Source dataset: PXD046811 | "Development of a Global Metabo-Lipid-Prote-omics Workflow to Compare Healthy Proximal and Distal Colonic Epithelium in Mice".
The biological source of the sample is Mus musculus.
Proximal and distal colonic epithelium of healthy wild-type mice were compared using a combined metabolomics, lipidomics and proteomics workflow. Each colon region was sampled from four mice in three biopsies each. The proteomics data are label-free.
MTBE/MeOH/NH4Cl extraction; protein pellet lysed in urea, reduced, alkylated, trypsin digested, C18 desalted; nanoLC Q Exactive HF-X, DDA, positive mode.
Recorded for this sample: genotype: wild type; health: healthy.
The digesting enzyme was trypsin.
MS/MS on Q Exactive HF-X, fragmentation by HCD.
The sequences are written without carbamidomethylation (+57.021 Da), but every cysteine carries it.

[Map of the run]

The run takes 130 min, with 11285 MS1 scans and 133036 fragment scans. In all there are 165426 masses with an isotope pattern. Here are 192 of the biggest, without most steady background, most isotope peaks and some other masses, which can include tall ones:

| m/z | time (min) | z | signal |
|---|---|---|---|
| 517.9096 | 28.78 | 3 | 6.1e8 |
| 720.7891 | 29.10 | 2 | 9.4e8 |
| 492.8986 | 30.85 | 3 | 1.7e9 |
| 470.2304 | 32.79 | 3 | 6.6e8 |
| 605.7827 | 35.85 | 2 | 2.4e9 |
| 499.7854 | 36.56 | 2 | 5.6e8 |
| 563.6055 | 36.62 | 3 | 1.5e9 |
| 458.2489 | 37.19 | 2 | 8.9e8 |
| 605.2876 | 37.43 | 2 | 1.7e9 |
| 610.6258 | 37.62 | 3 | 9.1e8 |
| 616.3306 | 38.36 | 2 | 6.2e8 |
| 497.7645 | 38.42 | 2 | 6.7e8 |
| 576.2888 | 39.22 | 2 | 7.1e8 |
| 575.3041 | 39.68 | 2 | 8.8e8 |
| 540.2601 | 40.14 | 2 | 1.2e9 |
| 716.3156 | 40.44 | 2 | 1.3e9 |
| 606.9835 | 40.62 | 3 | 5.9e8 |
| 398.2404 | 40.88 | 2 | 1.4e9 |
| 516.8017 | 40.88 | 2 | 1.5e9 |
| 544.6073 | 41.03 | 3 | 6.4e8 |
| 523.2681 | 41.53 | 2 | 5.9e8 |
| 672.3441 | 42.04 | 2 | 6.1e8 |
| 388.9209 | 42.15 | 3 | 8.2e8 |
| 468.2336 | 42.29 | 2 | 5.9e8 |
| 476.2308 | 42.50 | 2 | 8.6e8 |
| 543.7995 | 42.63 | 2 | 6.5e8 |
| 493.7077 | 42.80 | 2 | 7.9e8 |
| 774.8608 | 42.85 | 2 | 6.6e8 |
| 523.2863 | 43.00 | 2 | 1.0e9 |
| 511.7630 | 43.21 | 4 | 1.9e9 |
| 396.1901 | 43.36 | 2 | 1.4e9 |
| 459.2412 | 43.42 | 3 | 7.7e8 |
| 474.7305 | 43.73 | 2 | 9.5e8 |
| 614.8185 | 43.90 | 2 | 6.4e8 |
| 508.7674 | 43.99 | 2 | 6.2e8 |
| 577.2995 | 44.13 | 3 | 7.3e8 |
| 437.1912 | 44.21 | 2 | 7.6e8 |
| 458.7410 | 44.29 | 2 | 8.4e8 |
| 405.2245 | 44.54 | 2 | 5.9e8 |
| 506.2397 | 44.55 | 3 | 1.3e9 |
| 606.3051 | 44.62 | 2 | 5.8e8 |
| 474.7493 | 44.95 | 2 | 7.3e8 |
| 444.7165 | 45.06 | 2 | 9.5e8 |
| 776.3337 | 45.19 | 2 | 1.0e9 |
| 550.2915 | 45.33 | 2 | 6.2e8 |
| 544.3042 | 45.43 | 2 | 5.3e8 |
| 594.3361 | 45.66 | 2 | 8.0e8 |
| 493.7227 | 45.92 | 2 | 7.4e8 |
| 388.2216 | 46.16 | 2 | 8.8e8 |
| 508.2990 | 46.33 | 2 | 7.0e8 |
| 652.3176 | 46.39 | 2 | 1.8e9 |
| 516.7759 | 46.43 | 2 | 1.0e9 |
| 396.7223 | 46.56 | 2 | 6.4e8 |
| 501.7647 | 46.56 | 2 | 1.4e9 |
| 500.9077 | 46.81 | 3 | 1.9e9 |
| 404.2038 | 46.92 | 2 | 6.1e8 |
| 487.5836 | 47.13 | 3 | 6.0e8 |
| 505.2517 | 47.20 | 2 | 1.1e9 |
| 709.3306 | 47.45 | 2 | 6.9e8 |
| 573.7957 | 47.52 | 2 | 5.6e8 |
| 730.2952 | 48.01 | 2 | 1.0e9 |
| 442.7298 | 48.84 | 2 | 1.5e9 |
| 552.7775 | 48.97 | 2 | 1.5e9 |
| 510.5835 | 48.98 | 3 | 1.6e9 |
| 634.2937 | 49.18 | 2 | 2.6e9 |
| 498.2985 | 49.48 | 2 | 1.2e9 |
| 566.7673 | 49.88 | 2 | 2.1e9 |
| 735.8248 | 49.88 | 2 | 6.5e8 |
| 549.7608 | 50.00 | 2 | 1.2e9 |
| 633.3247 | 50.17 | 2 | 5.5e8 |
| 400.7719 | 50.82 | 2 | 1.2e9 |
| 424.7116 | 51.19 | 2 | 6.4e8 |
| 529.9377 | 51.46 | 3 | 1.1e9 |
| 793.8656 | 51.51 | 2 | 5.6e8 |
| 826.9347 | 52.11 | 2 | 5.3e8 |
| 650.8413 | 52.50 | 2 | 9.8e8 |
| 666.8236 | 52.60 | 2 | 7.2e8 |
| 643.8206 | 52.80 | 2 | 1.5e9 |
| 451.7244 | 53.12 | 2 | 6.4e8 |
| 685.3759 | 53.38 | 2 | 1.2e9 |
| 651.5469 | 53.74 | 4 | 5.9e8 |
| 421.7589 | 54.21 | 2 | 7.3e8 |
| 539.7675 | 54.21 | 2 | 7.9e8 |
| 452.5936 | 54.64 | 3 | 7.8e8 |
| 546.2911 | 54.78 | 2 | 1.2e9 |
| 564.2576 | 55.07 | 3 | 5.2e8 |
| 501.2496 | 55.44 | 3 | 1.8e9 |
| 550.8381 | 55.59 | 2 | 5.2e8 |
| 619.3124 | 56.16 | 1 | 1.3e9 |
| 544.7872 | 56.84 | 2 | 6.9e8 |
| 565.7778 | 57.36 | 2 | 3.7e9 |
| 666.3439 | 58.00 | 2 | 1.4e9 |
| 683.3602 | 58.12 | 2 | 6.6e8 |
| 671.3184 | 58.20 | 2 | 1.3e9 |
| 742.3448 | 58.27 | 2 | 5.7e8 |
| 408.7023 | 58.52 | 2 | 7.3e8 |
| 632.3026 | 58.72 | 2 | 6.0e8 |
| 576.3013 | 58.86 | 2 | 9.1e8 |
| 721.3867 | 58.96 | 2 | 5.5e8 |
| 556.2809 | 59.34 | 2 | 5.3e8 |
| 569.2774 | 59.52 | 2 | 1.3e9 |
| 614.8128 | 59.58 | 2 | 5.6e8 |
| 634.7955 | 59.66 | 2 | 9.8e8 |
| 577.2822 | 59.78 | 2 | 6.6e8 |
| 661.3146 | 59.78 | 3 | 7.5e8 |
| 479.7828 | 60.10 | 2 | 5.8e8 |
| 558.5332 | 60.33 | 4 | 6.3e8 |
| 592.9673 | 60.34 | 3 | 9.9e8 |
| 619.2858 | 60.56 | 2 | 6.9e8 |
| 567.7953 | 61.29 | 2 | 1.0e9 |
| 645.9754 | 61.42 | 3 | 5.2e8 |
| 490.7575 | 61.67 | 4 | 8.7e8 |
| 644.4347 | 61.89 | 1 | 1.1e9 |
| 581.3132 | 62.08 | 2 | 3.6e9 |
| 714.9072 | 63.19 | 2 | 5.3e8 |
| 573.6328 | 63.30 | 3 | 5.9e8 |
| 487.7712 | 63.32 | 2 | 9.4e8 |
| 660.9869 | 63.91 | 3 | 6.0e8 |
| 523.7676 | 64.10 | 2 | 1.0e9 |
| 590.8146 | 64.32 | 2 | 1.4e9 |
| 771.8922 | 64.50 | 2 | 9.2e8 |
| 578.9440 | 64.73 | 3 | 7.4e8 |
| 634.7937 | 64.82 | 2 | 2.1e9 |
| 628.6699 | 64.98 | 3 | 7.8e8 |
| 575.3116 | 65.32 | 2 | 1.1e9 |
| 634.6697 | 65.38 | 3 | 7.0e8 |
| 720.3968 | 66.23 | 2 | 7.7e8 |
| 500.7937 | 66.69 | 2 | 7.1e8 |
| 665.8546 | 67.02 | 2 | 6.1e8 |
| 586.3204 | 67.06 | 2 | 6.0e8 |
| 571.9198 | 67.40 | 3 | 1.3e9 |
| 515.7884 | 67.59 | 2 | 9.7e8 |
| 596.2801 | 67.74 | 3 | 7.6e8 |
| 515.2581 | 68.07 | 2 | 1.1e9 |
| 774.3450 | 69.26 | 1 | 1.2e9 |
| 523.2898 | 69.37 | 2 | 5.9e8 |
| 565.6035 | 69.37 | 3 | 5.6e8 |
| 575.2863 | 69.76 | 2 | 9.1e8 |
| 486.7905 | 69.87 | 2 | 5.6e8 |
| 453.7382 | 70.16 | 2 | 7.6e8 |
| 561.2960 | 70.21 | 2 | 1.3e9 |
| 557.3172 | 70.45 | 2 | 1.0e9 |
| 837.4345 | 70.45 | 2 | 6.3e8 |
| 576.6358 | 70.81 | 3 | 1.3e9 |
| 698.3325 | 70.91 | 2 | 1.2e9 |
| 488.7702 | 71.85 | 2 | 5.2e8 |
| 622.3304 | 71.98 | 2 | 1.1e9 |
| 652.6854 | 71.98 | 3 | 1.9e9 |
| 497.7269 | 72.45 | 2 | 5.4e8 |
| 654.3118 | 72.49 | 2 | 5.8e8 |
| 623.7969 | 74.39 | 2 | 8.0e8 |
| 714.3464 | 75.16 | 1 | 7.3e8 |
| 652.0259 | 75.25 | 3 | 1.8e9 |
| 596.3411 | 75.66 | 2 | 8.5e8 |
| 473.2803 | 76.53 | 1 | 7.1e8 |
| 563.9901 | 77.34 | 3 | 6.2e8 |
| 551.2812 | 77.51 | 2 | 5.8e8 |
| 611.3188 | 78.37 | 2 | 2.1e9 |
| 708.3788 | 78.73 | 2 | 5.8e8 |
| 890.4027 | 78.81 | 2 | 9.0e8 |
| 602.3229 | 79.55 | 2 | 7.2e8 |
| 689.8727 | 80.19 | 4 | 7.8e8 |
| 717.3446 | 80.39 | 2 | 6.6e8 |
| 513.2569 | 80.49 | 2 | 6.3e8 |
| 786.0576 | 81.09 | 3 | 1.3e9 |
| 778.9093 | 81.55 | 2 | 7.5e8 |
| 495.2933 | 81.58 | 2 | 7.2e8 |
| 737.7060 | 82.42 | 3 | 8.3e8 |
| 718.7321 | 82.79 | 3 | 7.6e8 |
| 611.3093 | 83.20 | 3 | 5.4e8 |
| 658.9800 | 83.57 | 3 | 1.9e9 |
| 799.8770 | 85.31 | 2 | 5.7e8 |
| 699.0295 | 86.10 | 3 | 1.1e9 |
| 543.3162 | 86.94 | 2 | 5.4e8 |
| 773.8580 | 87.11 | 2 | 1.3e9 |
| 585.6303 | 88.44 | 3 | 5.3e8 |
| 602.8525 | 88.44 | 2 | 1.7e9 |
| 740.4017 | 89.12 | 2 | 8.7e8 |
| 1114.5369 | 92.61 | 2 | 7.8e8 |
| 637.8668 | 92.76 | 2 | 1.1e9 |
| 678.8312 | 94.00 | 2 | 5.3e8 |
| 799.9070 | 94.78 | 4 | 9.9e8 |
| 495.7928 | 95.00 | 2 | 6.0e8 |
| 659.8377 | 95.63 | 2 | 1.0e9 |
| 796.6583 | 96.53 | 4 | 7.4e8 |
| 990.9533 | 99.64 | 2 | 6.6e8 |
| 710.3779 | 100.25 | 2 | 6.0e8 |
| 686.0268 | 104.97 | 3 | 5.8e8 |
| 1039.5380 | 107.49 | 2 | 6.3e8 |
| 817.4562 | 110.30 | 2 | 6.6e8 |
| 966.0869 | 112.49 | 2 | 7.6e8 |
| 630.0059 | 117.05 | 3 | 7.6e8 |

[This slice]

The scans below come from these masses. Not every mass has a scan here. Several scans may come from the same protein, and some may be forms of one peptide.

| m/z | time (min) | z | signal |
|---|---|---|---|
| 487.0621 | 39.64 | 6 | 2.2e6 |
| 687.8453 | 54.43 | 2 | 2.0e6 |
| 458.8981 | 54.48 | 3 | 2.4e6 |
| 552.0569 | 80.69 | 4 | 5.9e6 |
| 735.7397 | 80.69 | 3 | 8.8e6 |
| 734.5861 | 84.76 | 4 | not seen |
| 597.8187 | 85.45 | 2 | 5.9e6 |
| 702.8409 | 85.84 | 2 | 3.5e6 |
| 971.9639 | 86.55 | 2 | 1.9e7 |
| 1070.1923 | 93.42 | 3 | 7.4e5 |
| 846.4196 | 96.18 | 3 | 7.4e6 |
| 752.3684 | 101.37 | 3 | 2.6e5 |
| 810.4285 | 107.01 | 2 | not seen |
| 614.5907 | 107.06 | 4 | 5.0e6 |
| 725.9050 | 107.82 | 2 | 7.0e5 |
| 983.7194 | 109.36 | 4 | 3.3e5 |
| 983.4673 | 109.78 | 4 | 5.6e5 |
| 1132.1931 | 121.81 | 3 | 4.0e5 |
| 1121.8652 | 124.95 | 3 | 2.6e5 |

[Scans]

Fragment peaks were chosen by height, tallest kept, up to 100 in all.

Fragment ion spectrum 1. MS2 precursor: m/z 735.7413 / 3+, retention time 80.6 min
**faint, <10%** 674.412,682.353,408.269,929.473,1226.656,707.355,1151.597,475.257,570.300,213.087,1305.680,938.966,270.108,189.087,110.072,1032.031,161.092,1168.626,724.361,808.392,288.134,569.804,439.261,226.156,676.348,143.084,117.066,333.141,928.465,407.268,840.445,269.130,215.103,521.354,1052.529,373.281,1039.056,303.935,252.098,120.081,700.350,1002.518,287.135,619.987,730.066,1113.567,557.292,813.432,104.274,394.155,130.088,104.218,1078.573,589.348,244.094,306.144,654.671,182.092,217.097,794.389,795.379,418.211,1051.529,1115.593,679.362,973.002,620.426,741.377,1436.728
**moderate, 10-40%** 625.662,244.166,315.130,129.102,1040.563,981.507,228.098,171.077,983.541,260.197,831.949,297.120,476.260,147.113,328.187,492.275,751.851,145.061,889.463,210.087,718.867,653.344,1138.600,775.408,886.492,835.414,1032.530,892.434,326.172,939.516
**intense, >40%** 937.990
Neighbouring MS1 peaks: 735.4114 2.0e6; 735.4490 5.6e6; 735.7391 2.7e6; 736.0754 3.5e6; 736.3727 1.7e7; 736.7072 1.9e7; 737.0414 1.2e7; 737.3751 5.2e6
Fragment annotation: 129.102 -> y1-H2O+, 130.088 -> y1-NH3+, 147.113 -> y1+, 226.156 -> b2+, 244.166 -> y2+, 569.804 -> y10++, 700.350 -> y6+, 730.066 -> prec-NH3+++, 741.377 -> b7+, 813.432 -> y7+, 831.949 -> y15-H2O++, 840.445 -> b8+, 928.465 -> y8+, 939.516 -> b9+, 1039.056 -> y19++, 1138.600 -> y10+
Peptide call: KPADITDVVKPIDLPTEEPK [0.99]
From: Kallikrein-1 (Klk1, P15947) (or a close relative)
Apparently also in the isolation window: GSTSPDLLMHQGPPDTAEIIK, 3+, precursor 736.37. Ions: 145.061 -> b2+, 260.197 -> y2+, 333.141 -> b4+, 373.281 -> y3+, 674.412 -> y6+, 886.492 -> y8+, 983.541 -> y9+, 1040.563 -> y10+, 1168.626 -> y11+, 1305.680 -> y12+, 1436.728 -> y13+

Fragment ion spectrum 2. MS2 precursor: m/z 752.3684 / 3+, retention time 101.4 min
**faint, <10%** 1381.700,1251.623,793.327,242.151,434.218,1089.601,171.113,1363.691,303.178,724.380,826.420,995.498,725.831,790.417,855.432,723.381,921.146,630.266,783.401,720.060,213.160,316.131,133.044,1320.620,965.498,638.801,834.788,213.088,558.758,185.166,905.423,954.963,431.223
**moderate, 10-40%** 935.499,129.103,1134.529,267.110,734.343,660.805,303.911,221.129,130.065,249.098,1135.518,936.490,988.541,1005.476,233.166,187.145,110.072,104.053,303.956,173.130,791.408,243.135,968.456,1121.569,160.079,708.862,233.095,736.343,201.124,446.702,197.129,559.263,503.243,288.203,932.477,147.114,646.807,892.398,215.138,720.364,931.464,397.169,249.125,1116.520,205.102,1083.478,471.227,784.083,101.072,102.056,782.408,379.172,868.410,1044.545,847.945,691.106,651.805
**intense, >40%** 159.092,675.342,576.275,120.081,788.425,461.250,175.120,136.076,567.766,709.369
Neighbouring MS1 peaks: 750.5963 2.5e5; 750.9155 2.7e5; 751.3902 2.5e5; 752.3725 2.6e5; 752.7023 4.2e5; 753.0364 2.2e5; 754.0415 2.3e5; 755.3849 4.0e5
Fragment annotation: 102.056 -> a1+, 110.072 -> imm(H), 120.081 -> imm(F), 136.076 -> imm(Y), 159.092 -> imm(W), 175.120 -> y1+, 185.166 -> internal-VL-CO, 213.160 -> internal-VL, 215.138 -> internal-LE-CO, 243.135 -> internal-LE, 249.098 -> b2-H2O+, 267.110 -> b2+, 303.178 -> y3+, 316.131 -> internal-EW, 397.169 -> b6++, 446.702 -> b7++, 461.250 -> y5+, 503.243 -> b8++, 558.758 -> b9-H2O++, 567.766 -> b9++, 576.275 -> y6+, 630.266 -> b5+, 651.805 -> b10-H2O++, 660.805 -> b10++, 675.342 -> y7+, 723.381 -> y13-NH3++, 734.343 -> b11++, 788.425 -> y8+, 793.327 -> b6+, 892.398 -> b7+, 935.499 -> y9+, 1005.476 -> b8+, 1116.520 -> b9-H2O+, 1121.569 -> y10+, 1134.529 -> b9+, 1320.620 -> b10+, 1363.691 -> y12+
Peptide call: EHPEHYVLEWFLVDGTGAR [0.99]
From: Basal cell adhesion molecule (Bcam, Q9R069)

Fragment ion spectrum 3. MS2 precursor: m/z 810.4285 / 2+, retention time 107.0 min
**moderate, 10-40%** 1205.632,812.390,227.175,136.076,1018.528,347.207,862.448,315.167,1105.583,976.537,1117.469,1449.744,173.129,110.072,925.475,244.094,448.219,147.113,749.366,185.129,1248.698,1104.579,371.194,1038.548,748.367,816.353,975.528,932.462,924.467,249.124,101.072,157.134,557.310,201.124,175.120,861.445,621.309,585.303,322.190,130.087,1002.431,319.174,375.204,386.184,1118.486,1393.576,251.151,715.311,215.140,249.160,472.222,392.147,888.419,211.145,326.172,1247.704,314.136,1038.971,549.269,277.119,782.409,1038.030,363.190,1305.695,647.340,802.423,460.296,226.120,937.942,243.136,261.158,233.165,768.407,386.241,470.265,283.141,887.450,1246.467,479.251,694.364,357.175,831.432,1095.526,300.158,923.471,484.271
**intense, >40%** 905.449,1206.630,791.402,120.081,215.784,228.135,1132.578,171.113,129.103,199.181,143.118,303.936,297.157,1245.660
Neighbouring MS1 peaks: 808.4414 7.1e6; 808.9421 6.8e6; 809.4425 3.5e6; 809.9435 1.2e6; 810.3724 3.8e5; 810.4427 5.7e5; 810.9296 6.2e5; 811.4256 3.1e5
Fragment annotation: 120.081 -> imm(F), 143.118 -> a2+, 171.113 -> b2+, 175.120 -> y1+, 228.135 -> b3+, 319.174 -> y3+, 347.207 -> a4+, 375.204 -> b4+, 448.219 -> y4+, 585.303 -> b6-NH3+, 791.402 -> y7+, 887.450 -> y8-H2O+, 888.419 -> y8-NH3+, 905.449 -> y8+, 1018.528 -> y9+, 1132.578 -> y10+, 1245.660 -> y11+, 1449.744 -> y13+
Peptide call: AVGFLNINPFVEGSR [0.99]
From: Galectin-12 (Lgals12, Q91VD1)

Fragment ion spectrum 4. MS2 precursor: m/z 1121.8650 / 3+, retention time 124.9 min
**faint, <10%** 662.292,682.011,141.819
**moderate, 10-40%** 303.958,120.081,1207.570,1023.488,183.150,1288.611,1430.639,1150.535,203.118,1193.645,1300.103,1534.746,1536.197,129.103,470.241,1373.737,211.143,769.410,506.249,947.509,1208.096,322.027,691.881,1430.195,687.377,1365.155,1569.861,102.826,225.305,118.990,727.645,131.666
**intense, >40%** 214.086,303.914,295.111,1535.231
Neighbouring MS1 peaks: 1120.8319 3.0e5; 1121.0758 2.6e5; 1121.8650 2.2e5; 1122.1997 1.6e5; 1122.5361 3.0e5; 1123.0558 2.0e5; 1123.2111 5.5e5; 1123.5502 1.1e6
Fragment annotation: 120.081 -> imm(F), 129.103 -> y1-H2O+, 295.111 -> b2+, 470.241 -> internal-PIMQ, 506.249 -> y4+, 769.410 -> internal-PIMQWL, 947.509 -> y8+, 1023.488 -> y25+++, 1150.535 -> y19++, 1288.611 -> y11+, 1300.103 -> y21++, 1534.746 -> y25++, 1535.231 -> b25-H2O++
Peptide call: FM(ox)PIMQWLYFDALECLPEDKEALTEEK picked at isotope +1 [0.55] / another sequence or form [0.45]
From: Ubiquitin-like modifier-activating enzyme 1 (Uba1, Q02053), if the peptide is right

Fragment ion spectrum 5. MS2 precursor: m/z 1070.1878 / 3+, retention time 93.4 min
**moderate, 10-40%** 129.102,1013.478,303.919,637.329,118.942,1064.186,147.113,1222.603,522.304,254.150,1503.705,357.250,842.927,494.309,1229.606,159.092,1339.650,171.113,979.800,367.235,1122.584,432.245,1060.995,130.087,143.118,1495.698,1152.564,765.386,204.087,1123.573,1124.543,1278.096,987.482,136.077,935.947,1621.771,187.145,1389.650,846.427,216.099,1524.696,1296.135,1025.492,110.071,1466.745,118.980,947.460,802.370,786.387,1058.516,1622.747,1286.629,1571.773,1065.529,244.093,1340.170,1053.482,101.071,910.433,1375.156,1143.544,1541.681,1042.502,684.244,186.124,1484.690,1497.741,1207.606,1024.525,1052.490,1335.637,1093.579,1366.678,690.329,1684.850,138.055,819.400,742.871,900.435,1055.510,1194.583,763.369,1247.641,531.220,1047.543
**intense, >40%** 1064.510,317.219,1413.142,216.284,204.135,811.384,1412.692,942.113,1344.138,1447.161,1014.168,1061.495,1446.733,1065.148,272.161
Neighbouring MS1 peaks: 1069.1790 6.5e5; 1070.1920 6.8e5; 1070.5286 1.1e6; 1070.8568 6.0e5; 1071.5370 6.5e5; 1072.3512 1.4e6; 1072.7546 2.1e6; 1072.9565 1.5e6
Fragment annotation: 101.071 -> imm(Q), 110.071 -> imm(H), 129.102 -> y1-H2O+, 130.087 -> y1-NH3+, 136.077 -> imm(Y), 143.118 -> a2+, 147.113 -> y1+, 159.092 -> imm(W), 171.113 -> b2+, 186.124 -> y2-H2O+, 204.135 -> y2+, 216.099 -> internal-SQ, 244.093 -> internal-DQ, 254.150 -> b3-H2O+, 272.161 -> b3+, 317.219 -> y3+, 367.235 -> b4-H2O+, 432.245 -> y4+, 494.309 -> a5+, 522.304 -> b5+, 637.329 -> b6+, 690.329 -> y6+, 742.871 -> y12++, 765.386 -> b7+, 786.387 -> y13++, 819.400 -> b15++, 842.927 -> y14++, 846.427 -> y7+, 900.435 -> y15++, 935.947 -> y16++, 979.800 -> y25+++, 1064.186 -> prec-H2O+++, 1064.510 -> prec-NH3+++, 1122.584 -> y9+, 1143.544 -> y19++, 1152.564 -> b11+, 1222.603 -> y21++, 1278.096 -> y22-NH3++, 1286.629 -> y22++, 1335.637 -> y23-NH3++, 1344.138 -> y23++, 1466.745 -> y12-H2O+, 1524.696 -> b14+, 1571.773 -> y13+, 1684.850 -> y14+
Peptide call: AVTLHDQGTTQWADLSSQFYLREEDIGK [0.99]
From: Ubiquitin-like modifier-activating enzyme 1 (Uba1, Q02053)

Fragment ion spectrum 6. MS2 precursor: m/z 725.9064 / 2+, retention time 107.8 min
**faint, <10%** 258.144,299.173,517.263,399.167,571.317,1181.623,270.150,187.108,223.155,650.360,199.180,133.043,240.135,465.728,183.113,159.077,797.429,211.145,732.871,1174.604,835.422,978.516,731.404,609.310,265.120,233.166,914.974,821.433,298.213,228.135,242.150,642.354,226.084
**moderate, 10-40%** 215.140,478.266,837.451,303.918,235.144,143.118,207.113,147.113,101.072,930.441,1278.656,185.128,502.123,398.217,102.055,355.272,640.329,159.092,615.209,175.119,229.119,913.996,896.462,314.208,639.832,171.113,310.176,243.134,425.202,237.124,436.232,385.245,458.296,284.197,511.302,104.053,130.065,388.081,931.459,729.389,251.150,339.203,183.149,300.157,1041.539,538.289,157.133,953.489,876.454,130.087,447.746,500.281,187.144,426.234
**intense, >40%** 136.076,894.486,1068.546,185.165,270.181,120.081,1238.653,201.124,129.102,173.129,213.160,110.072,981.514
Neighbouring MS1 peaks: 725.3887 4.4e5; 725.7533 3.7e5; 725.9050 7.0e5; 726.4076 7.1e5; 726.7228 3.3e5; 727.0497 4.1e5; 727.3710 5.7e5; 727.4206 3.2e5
Fragment annotation: 120.081 -> imm(F), 175.119 -> y1+, 185.165 -> a2+, 213.160 -> b2+, 228.135 -> internal-LGG, 240.135 -> internal-GLS-H2O, 258.144 -> internal-GLS, 270.181 -> b3+, 284.197 -> internal-LGL, 436.232 -> y4+, 447.746 -> y8++, 650.360 -> y6+, 797.429 -> y7+, 894.486 -> y8+, 981.514 -> y9+, 1068.546 -> y10+, 1181.623 -> y11+, 1238.653 -> y12+
Peptide call: VLGLSSPFTLGGFR [0.99]
From: Biotin--protein ligase (Hlcs, Q920N2)

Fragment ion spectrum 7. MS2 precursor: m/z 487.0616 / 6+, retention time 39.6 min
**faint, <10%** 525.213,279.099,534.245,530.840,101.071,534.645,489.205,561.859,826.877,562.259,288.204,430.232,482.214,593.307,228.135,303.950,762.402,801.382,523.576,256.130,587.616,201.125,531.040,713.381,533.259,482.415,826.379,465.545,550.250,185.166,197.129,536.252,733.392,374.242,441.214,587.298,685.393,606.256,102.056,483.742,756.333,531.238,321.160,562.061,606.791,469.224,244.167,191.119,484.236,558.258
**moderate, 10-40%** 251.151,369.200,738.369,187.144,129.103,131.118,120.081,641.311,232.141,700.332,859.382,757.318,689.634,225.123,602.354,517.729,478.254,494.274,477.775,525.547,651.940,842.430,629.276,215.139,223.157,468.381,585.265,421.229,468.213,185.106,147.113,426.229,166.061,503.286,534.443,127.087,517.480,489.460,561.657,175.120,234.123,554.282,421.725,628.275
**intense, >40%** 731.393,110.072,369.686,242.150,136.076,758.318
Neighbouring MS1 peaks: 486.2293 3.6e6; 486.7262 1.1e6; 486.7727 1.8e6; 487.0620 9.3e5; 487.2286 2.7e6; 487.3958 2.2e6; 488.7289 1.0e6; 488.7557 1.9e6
Fragment annotation: 101.071 -> imm(Q), 110.072 -> imm(H), 120.081 -> imm(F), 127.087 -> b3+++, 136.076 -> imm(Y), 175.120 -> y1+, 185.106 -> y3++, 223.157 -> a2+, 232.141 -> y2+, 251.151 -> b2+, 321.160 -> y6++, 369.200 -> y3+, 369.686 -> y7++, 426.229 -> y8++, 468.213 -> y24^6, 468.381 -> y24^6 isotope, 483.742 -> y9++, 494.274 -> b4+, 523.576 -> y14+++, 533.259 -> b9++, 554.282 -> y5+, 606.791 -> b10++, 641.311 -> y6+, 689.634 -> b17+++, 738.369 -> y7+, 826.379 -> b14++, 826.877 -> b14++ isotope
Peptide call: LHKDDRDANFHCAAHYDLPSGQHGR [0.99]
From: Basal cell adhesion molecule (Bcam, Q9R069)
Apparently also in the isolation window: LQEVEGAVK, 2+, precursor 486.77. Ions: 147.113 -> y1+, 242.150 -> b2+, 374.242 -> y4+, 503.286 -> y5+, 602.354 -> y6+, 731.393 -> y7+

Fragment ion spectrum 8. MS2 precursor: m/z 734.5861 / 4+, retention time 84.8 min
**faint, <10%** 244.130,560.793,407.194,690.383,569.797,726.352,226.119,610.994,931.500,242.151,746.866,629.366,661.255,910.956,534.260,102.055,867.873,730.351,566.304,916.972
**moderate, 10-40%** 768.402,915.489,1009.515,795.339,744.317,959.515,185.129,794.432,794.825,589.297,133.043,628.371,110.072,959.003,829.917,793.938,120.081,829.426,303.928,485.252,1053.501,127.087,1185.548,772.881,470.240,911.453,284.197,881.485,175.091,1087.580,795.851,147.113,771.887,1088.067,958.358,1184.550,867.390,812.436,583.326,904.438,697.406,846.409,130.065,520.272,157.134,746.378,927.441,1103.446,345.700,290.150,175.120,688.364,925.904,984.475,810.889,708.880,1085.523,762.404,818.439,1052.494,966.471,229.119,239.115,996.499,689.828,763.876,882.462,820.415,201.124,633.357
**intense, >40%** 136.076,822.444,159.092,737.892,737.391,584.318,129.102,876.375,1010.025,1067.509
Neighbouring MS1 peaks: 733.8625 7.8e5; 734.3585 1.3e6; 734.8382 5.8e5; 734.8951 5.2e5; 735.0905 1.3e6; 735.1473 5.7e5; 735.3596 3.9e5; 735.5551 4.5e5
Fragment annotation: 102.055 -> imm(E), 110.072 -> imm(H), 120.081 -> imm(F), 129.102 -> y1-H2O+, 133.043 -> imm(C(cam)), 136.076 -> imm(Y), 147.113 -> y1+, 239.115 -> b2+, 470.240 -> y4+, 485.252 -> b4+, 534.260 -> b10-H2O++, 566.304 -> b5-H2O+, 583.326 -> y5+, 584.318 -> b5+, 697.406 -> b6+, 744.317 -> y13++, 768.402 -> y7+, 794.432 -> b7-H2O+, 795.851 -> b14-H2O++, 812.436 -> b7+, 867.873 -> y15-NH3++, 876.375 -> y15++, 881.485 -> y8+, 925.904 -> y16++, 927.441 -> b8+, 966.471 -> b9-H2O+, 984.475 -> b9+, 996.499 -> y9+, 1067.509 -> b10-H2O+, 1085.523 -> b10+
Peptide call: HTVFVLDDGTVYTCGCNDLGQLGHEK [0.90]
From: Probable E3 ubiquitin-protein ligase HERC4 (Herc4, Q6PAV2)

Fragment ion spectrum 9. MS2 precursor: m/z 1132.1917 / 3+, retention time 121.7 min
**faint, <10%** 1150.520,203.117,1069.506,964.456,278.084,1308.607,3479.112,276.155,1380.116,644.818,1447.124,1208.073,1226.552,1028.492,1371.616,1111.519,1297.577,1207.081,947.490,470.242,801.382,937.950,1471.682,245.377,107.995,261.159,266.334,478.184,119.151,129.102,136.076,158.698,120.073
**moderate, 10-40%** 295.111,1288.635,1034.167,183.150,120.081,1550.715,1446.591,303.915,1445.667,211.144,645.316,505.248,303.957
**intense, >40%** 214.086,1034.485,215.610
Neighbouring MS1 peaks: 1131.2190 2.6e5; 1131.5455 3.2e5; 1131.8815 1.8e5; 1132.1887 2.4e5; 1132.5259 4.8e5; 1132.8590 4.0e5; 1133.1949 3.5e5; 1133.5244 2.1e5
Fragment annotation: 120.081 -> imm(F), 129.102 -> y1-H2O+, 136.076 -> imm(Y), 276.155 -> y2+, 295.111 -> b2+, 470.242 -> internal-PIMQ, 505.248 -> b4+, 644.818 -> y11++, 937.950 -> y16++, 947.490 -> y8+, 1150.520 -> y19++, 1207.081 -> y20++, 1288.635 -> y11+, 1371.616 -> y22-NH3++, 1380.116 -> y22++, 1445.667 -> y23++, 1550.715 -> y25++
Peptide call: FM(ox)PIMQW(diox)LYFDALECLPEDKEALTEEK [0.35] / another sequence or form [0.65]
From: Ubiquitin-like modifier-activating enzyme 1 (Uba1, Q02053), if the peptide is right

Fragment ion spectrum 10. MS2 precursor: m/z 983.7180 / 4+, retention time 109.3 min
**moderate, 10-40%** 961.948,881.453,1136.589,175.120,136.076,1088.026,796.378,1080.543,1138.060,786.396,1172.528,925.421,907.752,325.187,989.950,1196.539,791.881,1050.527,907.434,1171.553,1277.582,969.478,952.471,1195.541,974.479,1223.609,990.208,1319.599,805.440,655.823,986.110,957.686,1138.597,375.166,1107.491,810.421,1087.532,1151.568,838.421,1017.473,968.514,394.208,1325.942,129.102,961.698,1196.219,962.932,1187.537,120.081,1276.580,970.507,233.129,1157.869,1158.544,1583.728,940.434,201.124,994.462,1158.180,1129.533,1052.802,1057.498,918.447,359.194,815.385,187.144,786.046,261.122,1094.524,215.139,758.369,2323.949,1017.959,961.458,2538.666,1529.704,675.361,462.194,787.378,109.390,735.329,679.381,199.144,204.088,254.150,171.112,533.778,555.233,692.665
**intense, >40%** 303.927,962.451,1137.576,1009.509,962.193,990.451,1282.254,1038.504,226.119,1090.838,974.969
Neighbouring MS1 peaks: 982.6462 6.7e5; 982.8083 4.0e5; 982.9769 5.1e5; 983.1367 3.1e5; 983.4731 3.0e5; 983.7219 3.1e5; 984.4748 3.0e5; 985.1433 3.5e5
Fragment annotation: 120.081 -> imm(F), 136.076 -> imm(Y), 175.120 -> y1+, 254.150 -> b2-NH3+, 679.381 -> y5+, 692.665 -> b19+++, 735.329 -> y13-NH3++, 758.369 -> b6+, 810.421 -> y6+, 881.453 -> y7+, 907.752 -> b25+++, 961.458 -> b17++, 989.950 -> b18++, 990.451 -> b18++ isotope, 1009.509 -> y9+, 1038.504 -> b19++, 1057.498 -> b9-H2O+, 1080.543 -> y10+, 1088.026 -> b20++, 1137.576 -> b21++, 1187.537 -> y23-NH3++, 1223.609 -> b23++
Peptide call: IR(cit)DEDKESTFGYVHGVSGPVVTACDMAGAAMYELVR [0.35] / another sequence or form [0.65]
From: V-type proton ATPase catalytic subunit A (Atp6v1a, P50516), if the peptide is right

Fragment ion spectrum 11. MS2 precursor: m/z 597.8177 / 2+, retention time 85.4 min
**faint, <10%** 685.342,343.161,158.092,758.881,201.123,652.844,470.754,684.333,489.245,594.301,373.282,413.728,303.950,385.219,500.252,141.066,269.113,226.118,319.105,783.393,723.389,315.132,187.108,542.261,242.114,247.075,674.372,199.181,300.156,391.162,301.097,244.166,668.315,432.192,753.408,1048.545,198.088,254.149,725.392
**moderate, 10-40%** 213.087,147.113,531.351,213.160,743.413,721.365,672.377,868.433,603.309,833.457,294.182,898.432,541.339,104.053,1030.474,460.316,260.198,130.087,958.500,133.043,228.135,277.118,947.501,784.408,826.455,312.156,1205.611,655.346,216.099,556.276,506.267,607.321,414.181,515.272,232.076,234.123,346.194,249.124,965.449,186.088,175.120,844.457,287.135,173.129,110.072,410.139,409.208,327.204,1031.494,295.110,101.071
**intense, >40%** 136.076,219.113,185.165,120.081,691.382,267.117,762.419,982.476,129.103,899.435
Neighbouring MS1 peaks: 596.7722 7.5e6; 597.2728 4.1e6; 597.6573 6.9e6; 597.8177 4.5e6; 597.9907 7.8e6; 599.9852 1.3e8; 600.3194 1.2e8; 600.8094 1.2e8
Fragment annotation: 120.081 -> imm(F), 158.092 -> y1-NH3+, 175.120 -> y1+, 185.165 -> a2+, 213.160 -> b2+, 327.204 -> b3+, 489.245 -> y3-NH3+, 607.321 -> y4+, 721.365 -> y5+, 868.433 -> y6+, 965.449 -> y7-NH3+, 982.476 -> y7+
Peptide call: VLNFNTW(diox)IR [0.75] / another sequence or form [0.25]
From: Kallikrein-1 (Klk1, P15947), if the peptide is right

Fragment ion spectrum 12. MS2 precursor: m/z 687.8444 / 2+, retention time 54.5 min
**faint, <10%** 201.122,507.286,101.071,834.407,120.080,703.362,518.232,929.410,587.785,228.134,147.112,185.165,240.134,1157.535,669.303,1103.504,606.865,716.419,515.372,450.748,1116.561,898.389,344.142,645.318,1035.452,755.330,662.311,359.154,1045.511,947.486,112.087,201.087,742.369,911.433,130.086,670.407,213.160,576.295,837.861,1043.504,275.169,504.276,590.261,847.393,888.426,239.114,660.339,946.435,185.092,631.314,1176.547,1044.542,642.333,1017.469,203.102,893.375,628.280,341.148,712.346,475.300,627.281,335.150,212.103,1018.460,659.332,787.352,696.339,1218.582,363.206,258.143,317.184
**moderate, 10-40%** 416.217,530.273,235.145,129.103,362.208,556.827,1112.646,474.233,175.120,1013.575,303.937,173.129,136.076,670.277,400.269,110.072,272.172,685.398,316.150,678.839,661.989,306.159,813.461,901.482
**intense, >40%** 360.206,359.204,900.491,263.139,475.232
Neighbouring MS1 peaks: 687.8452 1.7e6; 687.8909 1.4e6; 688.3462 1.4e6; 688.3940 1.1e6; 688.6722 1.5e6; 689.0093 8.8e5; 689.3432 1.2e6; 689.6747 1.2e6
Fragment annotation: 112.087 -> imm(R-NH3), 173.129 -> a2+, 175.120 -> y1+, 201.122 -> b2+, 272.172 -> y2+, 316.150 -> b3+, 416.217 -> y7++, 530.273 -> y9++, 587.785 -> y10++, 645.318 -> y5+, 678.839 -> prec-H2O++, 712.346 -> b7-H2O+, 929.410 -> b9-H2O+, 946.435 -> y8+, 1103.504 -> b10+, 1157.535 -> y10-NH3+
Peptide call: SIDLDSVCGRPR [0.98]
From: Serine protease 32 (Prss32, E9Q409)
Apparently also in the isolation window: YVVISQGLDKPR, 2+, precursor 687.89. Ions: 263.139 -> b2+, 362.208 -> b3+, 400.269 -> y3+, 685.398 -> y6+, 813.461 -> y7+, 900.491 -> y8+, 1013.575 -> y9+, 1112.646 -> y10+

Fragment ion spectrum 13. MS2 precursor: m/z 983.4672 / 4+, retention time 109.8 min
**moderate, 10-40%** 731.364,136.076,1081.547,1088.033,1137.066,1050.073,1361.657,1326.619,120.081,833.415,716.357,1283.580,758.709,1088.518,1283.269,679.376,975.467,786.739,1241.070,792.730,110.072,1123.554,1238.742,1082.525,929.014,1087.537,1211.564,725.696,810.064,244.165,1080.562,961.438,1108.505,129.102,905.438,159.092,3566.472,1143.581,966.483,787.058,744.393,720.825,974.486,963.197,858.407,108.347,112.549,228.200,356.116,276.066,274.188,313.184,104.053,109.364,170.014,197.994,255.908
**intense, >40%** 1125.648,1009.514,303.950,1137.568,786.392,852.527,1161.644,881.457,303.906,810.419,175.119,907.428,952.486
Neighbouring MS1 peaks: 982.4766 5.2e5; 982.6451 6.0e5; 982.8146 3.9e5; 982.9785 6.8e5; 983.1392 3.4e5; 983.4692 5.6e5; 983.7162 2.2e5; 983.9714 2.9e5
Fragment annotation: 104.053 -> imm(M), 110.072 -> imm(H), 120.081 -> imm(F), 136.076 -> imm(Y), 175.119 -> y1+, 274.188 -> y2+, 679.376 -> y5+, 810.419 -> y6+, 881.457 -> y7+, 907.428 -> b25+++, 952.486 -> y8+, 1009.514 -> y9+, 1080.562 -> y10+, 1087.537 -> b20++, 1088.033 -> b20++ isotope, 1137.066 -> b21++, 1137.568 -> b21++ isotope, 1326.619 -> y12+
Peptide call: IRDEDKESTFGYVHGVSGPVVTACDMAGAAMYELVR [0.90]
From: V-type proton ATPase catalytic subunit A (Atp6v1a, P50516)

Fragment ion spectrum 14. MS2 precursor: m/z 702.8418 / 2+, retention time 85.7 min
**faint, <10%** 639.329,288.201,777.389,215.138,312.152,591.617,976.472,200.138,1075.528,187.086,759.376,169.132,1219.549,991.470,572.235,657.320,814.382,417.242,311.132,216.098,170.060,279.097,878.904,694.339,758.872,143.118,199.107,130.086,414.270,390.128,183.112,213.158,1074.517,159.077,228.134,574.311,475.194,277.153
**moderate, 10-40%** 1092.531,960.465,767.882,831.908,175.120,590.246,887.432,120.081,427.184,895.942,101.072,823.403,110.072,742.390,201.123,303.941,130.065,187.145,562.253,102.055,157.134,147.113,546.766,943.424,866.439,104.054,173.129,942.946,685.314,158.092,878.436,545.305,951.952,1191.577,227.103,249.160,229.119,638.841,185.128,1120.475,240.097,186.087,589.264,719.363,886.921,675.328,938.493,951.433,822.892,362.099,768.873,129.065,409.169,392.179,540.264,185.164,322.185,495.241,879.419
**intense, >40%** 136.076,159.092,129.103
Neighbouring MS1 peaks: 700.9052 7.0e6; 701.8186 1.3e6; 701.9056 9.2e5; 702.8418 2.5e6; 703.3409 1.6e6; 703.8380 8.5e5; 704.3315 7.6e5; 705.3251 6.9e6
Fragment annotation: no assignments
Peptide call: no reliable match
Some peaks fit a peptide that may have been co-isolated: VKDMDLWEQQEEERITTMQLER, 4+, precursor 702.59. Ions: 175.120 -> y1+, 417.242 -> y3+, 545.305 -> y4+, 589.264 -> b5+, 777.389 -> y6+, 878.436 -> y7+

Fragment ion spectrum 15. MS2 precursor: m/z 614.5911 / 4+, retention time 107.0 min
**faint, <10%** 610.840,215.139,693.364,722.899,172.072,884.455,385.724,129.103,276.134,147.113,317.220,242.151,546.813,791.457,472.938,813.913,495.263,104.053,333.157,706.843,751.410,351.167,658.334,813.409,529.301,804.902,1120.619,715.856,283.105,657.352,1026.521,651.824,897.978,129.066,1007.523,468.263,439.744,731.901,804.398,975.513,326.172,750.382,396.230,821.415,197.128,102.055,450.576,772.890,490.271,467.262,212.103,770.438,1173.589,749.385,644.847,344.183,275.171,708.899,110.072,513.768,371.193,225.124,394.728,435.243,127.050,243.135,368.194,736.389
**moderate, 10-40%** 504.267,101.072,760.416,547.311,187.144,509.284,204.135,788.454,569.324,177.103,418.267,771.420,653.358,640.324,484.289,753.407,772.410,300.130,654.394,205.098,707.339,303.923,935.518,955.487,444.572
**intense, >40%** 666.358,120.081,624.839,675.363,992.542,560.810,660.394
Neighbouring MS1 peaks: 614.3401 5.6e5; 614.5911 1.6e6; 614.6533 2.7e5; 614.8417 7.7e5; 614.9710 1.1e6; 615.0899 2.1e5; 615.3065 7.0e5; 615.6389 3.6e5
Fragment annotation: no assignments
Peptide call: not identified
Some peaks fit a peptide that may have been co-isolated: GNQLQEFAAMLMPHQK, 3+, precursor 614.97. Ions: 147.113 -> y1+, 172.072 -> b2+, 275.171 -> y2+, 300.130 -> b3+, 509.284 -> y4+, 640.324 -> y5+, 753.407 -> y6+, 955.487 -> y8+, 1026.521 -> y9+, 1173.589 -> y10+

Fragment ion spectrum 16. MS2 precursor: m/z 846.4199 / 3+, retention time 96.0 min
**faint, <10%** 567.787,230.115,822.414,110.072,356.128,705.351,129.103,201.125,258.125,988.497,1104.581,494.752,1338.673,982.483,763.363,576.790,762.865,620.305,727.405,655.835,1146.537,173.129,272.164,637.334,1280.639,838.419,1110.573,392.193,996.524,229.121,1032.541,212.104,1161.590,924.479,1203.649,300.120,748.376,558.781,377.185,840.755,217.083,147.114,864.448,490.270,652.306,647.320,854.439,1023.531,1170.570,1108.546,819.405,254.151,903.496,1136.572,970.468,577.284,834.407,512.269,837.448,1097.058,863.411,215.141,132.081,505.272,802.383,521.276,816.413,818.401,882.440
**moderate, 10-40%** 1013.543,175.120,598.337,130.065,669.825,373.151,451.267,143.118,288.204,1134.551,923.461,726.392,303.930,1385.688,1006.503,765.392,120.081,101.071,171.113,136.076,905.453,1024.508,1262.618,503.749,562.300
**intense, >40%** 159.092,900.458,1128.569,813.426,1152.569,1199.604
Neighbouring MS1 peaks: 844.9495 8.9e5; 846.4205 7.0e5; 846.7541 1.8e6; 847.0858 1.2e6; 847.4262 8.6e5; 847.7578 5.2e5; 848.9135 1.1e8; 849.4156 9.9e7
Against scan 5, the neutral mass is about 671.30 Da lighter. The peaks in common include that scan's b2+, b3+, b6+, b7+, b11+ and b15++. Moved by the same mass: that scan's y7+ to 175.120 (y1+ here), y13+ to 900.458 (y7+ here), y14+ to 1013.543 (y8+ here).
Fragment annotation: 101.071 -> imm(Q), 110.072 -> imm(H), 120.081 -> imm(F), 136.076 -> imm(Y), 143.118 -> a2+, 159.092 -> imm(W), 171.113 -> b2+, 173.129 -> internal-VT-CO, 175.120 -> y1+, 201.125 -> internal-VT, 212.104 -> internal-TQ-H2O, 215.141 -> internal-TL, 229.121 -> internal-DL, 230.115 -> internal-TQ, 254.151 -> b3-H2O+, 258.125 -> internal-WA, 272.164 -> b3+, 288.204 -> y2+, 373.151 -> internal-WAD, 451.267 -> y3+, 503.749 -> b10-H2O++, 567.787 -> b11-H2O++, 576.790 -> b11++, 598.337 -> y4+, 637.334 -> b6+, 669.825 -> b12++, 705.351 -> b13++, 726.392 -> y5+, 762.865 -> b14++, 763.363 -> b14++ isotope, 765.392 -> b7+, 813.426 -> y6+, 819.405 -> b15++, 822.414 -> b8+, 840.755 -> prec-NH3+++, 882.440 -> y7-H2O+, 900.458 -> y7+, 905.453 -> b9-H2O+, 923.461 -> b9+, 970.468 -> b18++, 996.524 -> y8-NH3+, 1006.503 -> b10-H2O+, 1013.543 -> y8+, 1024.508 -> b10+, 1110.573 -> y9-H2O+, 1128.569 -> y9+, 1134.551 -> b11-H2O+, 1152.569 -> b11+, 1199.604 -> y10+, 1385.688 -> y11+
Peptide call: AVTLHDQGTTQWADLSSQFYLR [0.99]
From: Ubiquitin-like modifier-activating enzyme 1 (Uba1, Q02053)

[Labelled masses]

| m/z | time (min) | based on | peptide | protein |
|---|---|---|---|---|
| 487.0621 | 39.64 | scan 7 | LHKDDRDANFHCAAHYDLPSGQHGR | Bcam |
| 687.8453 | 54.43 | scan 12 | SIDLDSVCGRPR | Prss32 |
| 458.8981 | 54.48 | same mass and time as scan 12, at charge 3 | SIDLDSVCGRPR | Prss32 |
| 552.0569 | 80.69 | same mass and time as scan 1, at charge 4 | KPADITDVVKPIDLPTEEPK | Klk1 (or a close relative) |
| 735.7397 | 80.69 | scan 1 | KPADITDVVKPIDLPTEEPK | Klk1 (or a close relative) |
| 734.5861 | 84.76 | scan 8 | HTVFVLDDGTVYTCGCNDLGQLGHEK | Herc4 |
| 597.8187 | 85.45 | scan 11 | VLNFNTW(diox)IR (uncertain) | Klk1, if the peptide is right |
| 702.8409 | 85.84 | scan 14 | unknown | - |
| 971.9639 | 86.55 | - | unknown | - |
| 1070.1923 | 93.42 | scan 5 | AVTLHDQGTTQWADLSSQFYLREEDIGK | Uba1 |
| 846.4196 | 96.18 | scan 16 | AVTLHDQGTTQWADLSSQFYLR | Uba1 |
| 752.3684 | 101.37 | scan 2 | EHPEHYVLEWFLVDGTGAR | Bcam |
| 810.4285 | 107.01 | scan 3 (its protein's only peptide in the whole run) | AVGFLNINPFVEGSR | Lgals12 (rests on one peptide) |
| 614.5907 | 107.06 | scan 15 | unknown | - |
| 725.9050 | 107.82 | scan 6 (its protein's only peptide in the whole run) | VLGLSSPFTLGGFR | Hlcs (rests on one peptide) |
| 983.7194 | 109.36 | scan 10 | IR(cit)DEDKESTFGYVHGVSGPVVTACDMAGAAMYELVR (only a guess) | Atp6v1a, if the peptide is right |
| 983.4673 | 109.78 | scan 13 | IRDEDKESTFGYVHGVSGPVVTACDMAGAAMYELVR | Atp6v1a |
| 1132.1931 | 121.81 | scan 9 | FM(ox)PIMQW(diox)LYFDALECLPEDKEALTEEK (only a guess) | Uba1, if the peptide is right |
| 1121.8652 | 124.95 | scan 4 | FM(ox)PIMQWLYFDALECLPEDKEALTEEK picked at isotope +1 (uncertain) | Uba1, if the peptide is right |

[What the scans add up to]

- Scans 2 and 7: 2 peptides of Basal cell adhesion molecule (Bcam, Q9R069). These scans cover residues 51-69 and 219-243 of its 622 residues.
- Scans 5 and 16: 2 peptides of Ubiquitin-like modifier-activating enzyme 1 (Uba1, Q02053). These scans cover residues 98-125 of its 1058 residues. Scans 4 and 9 may belong here too.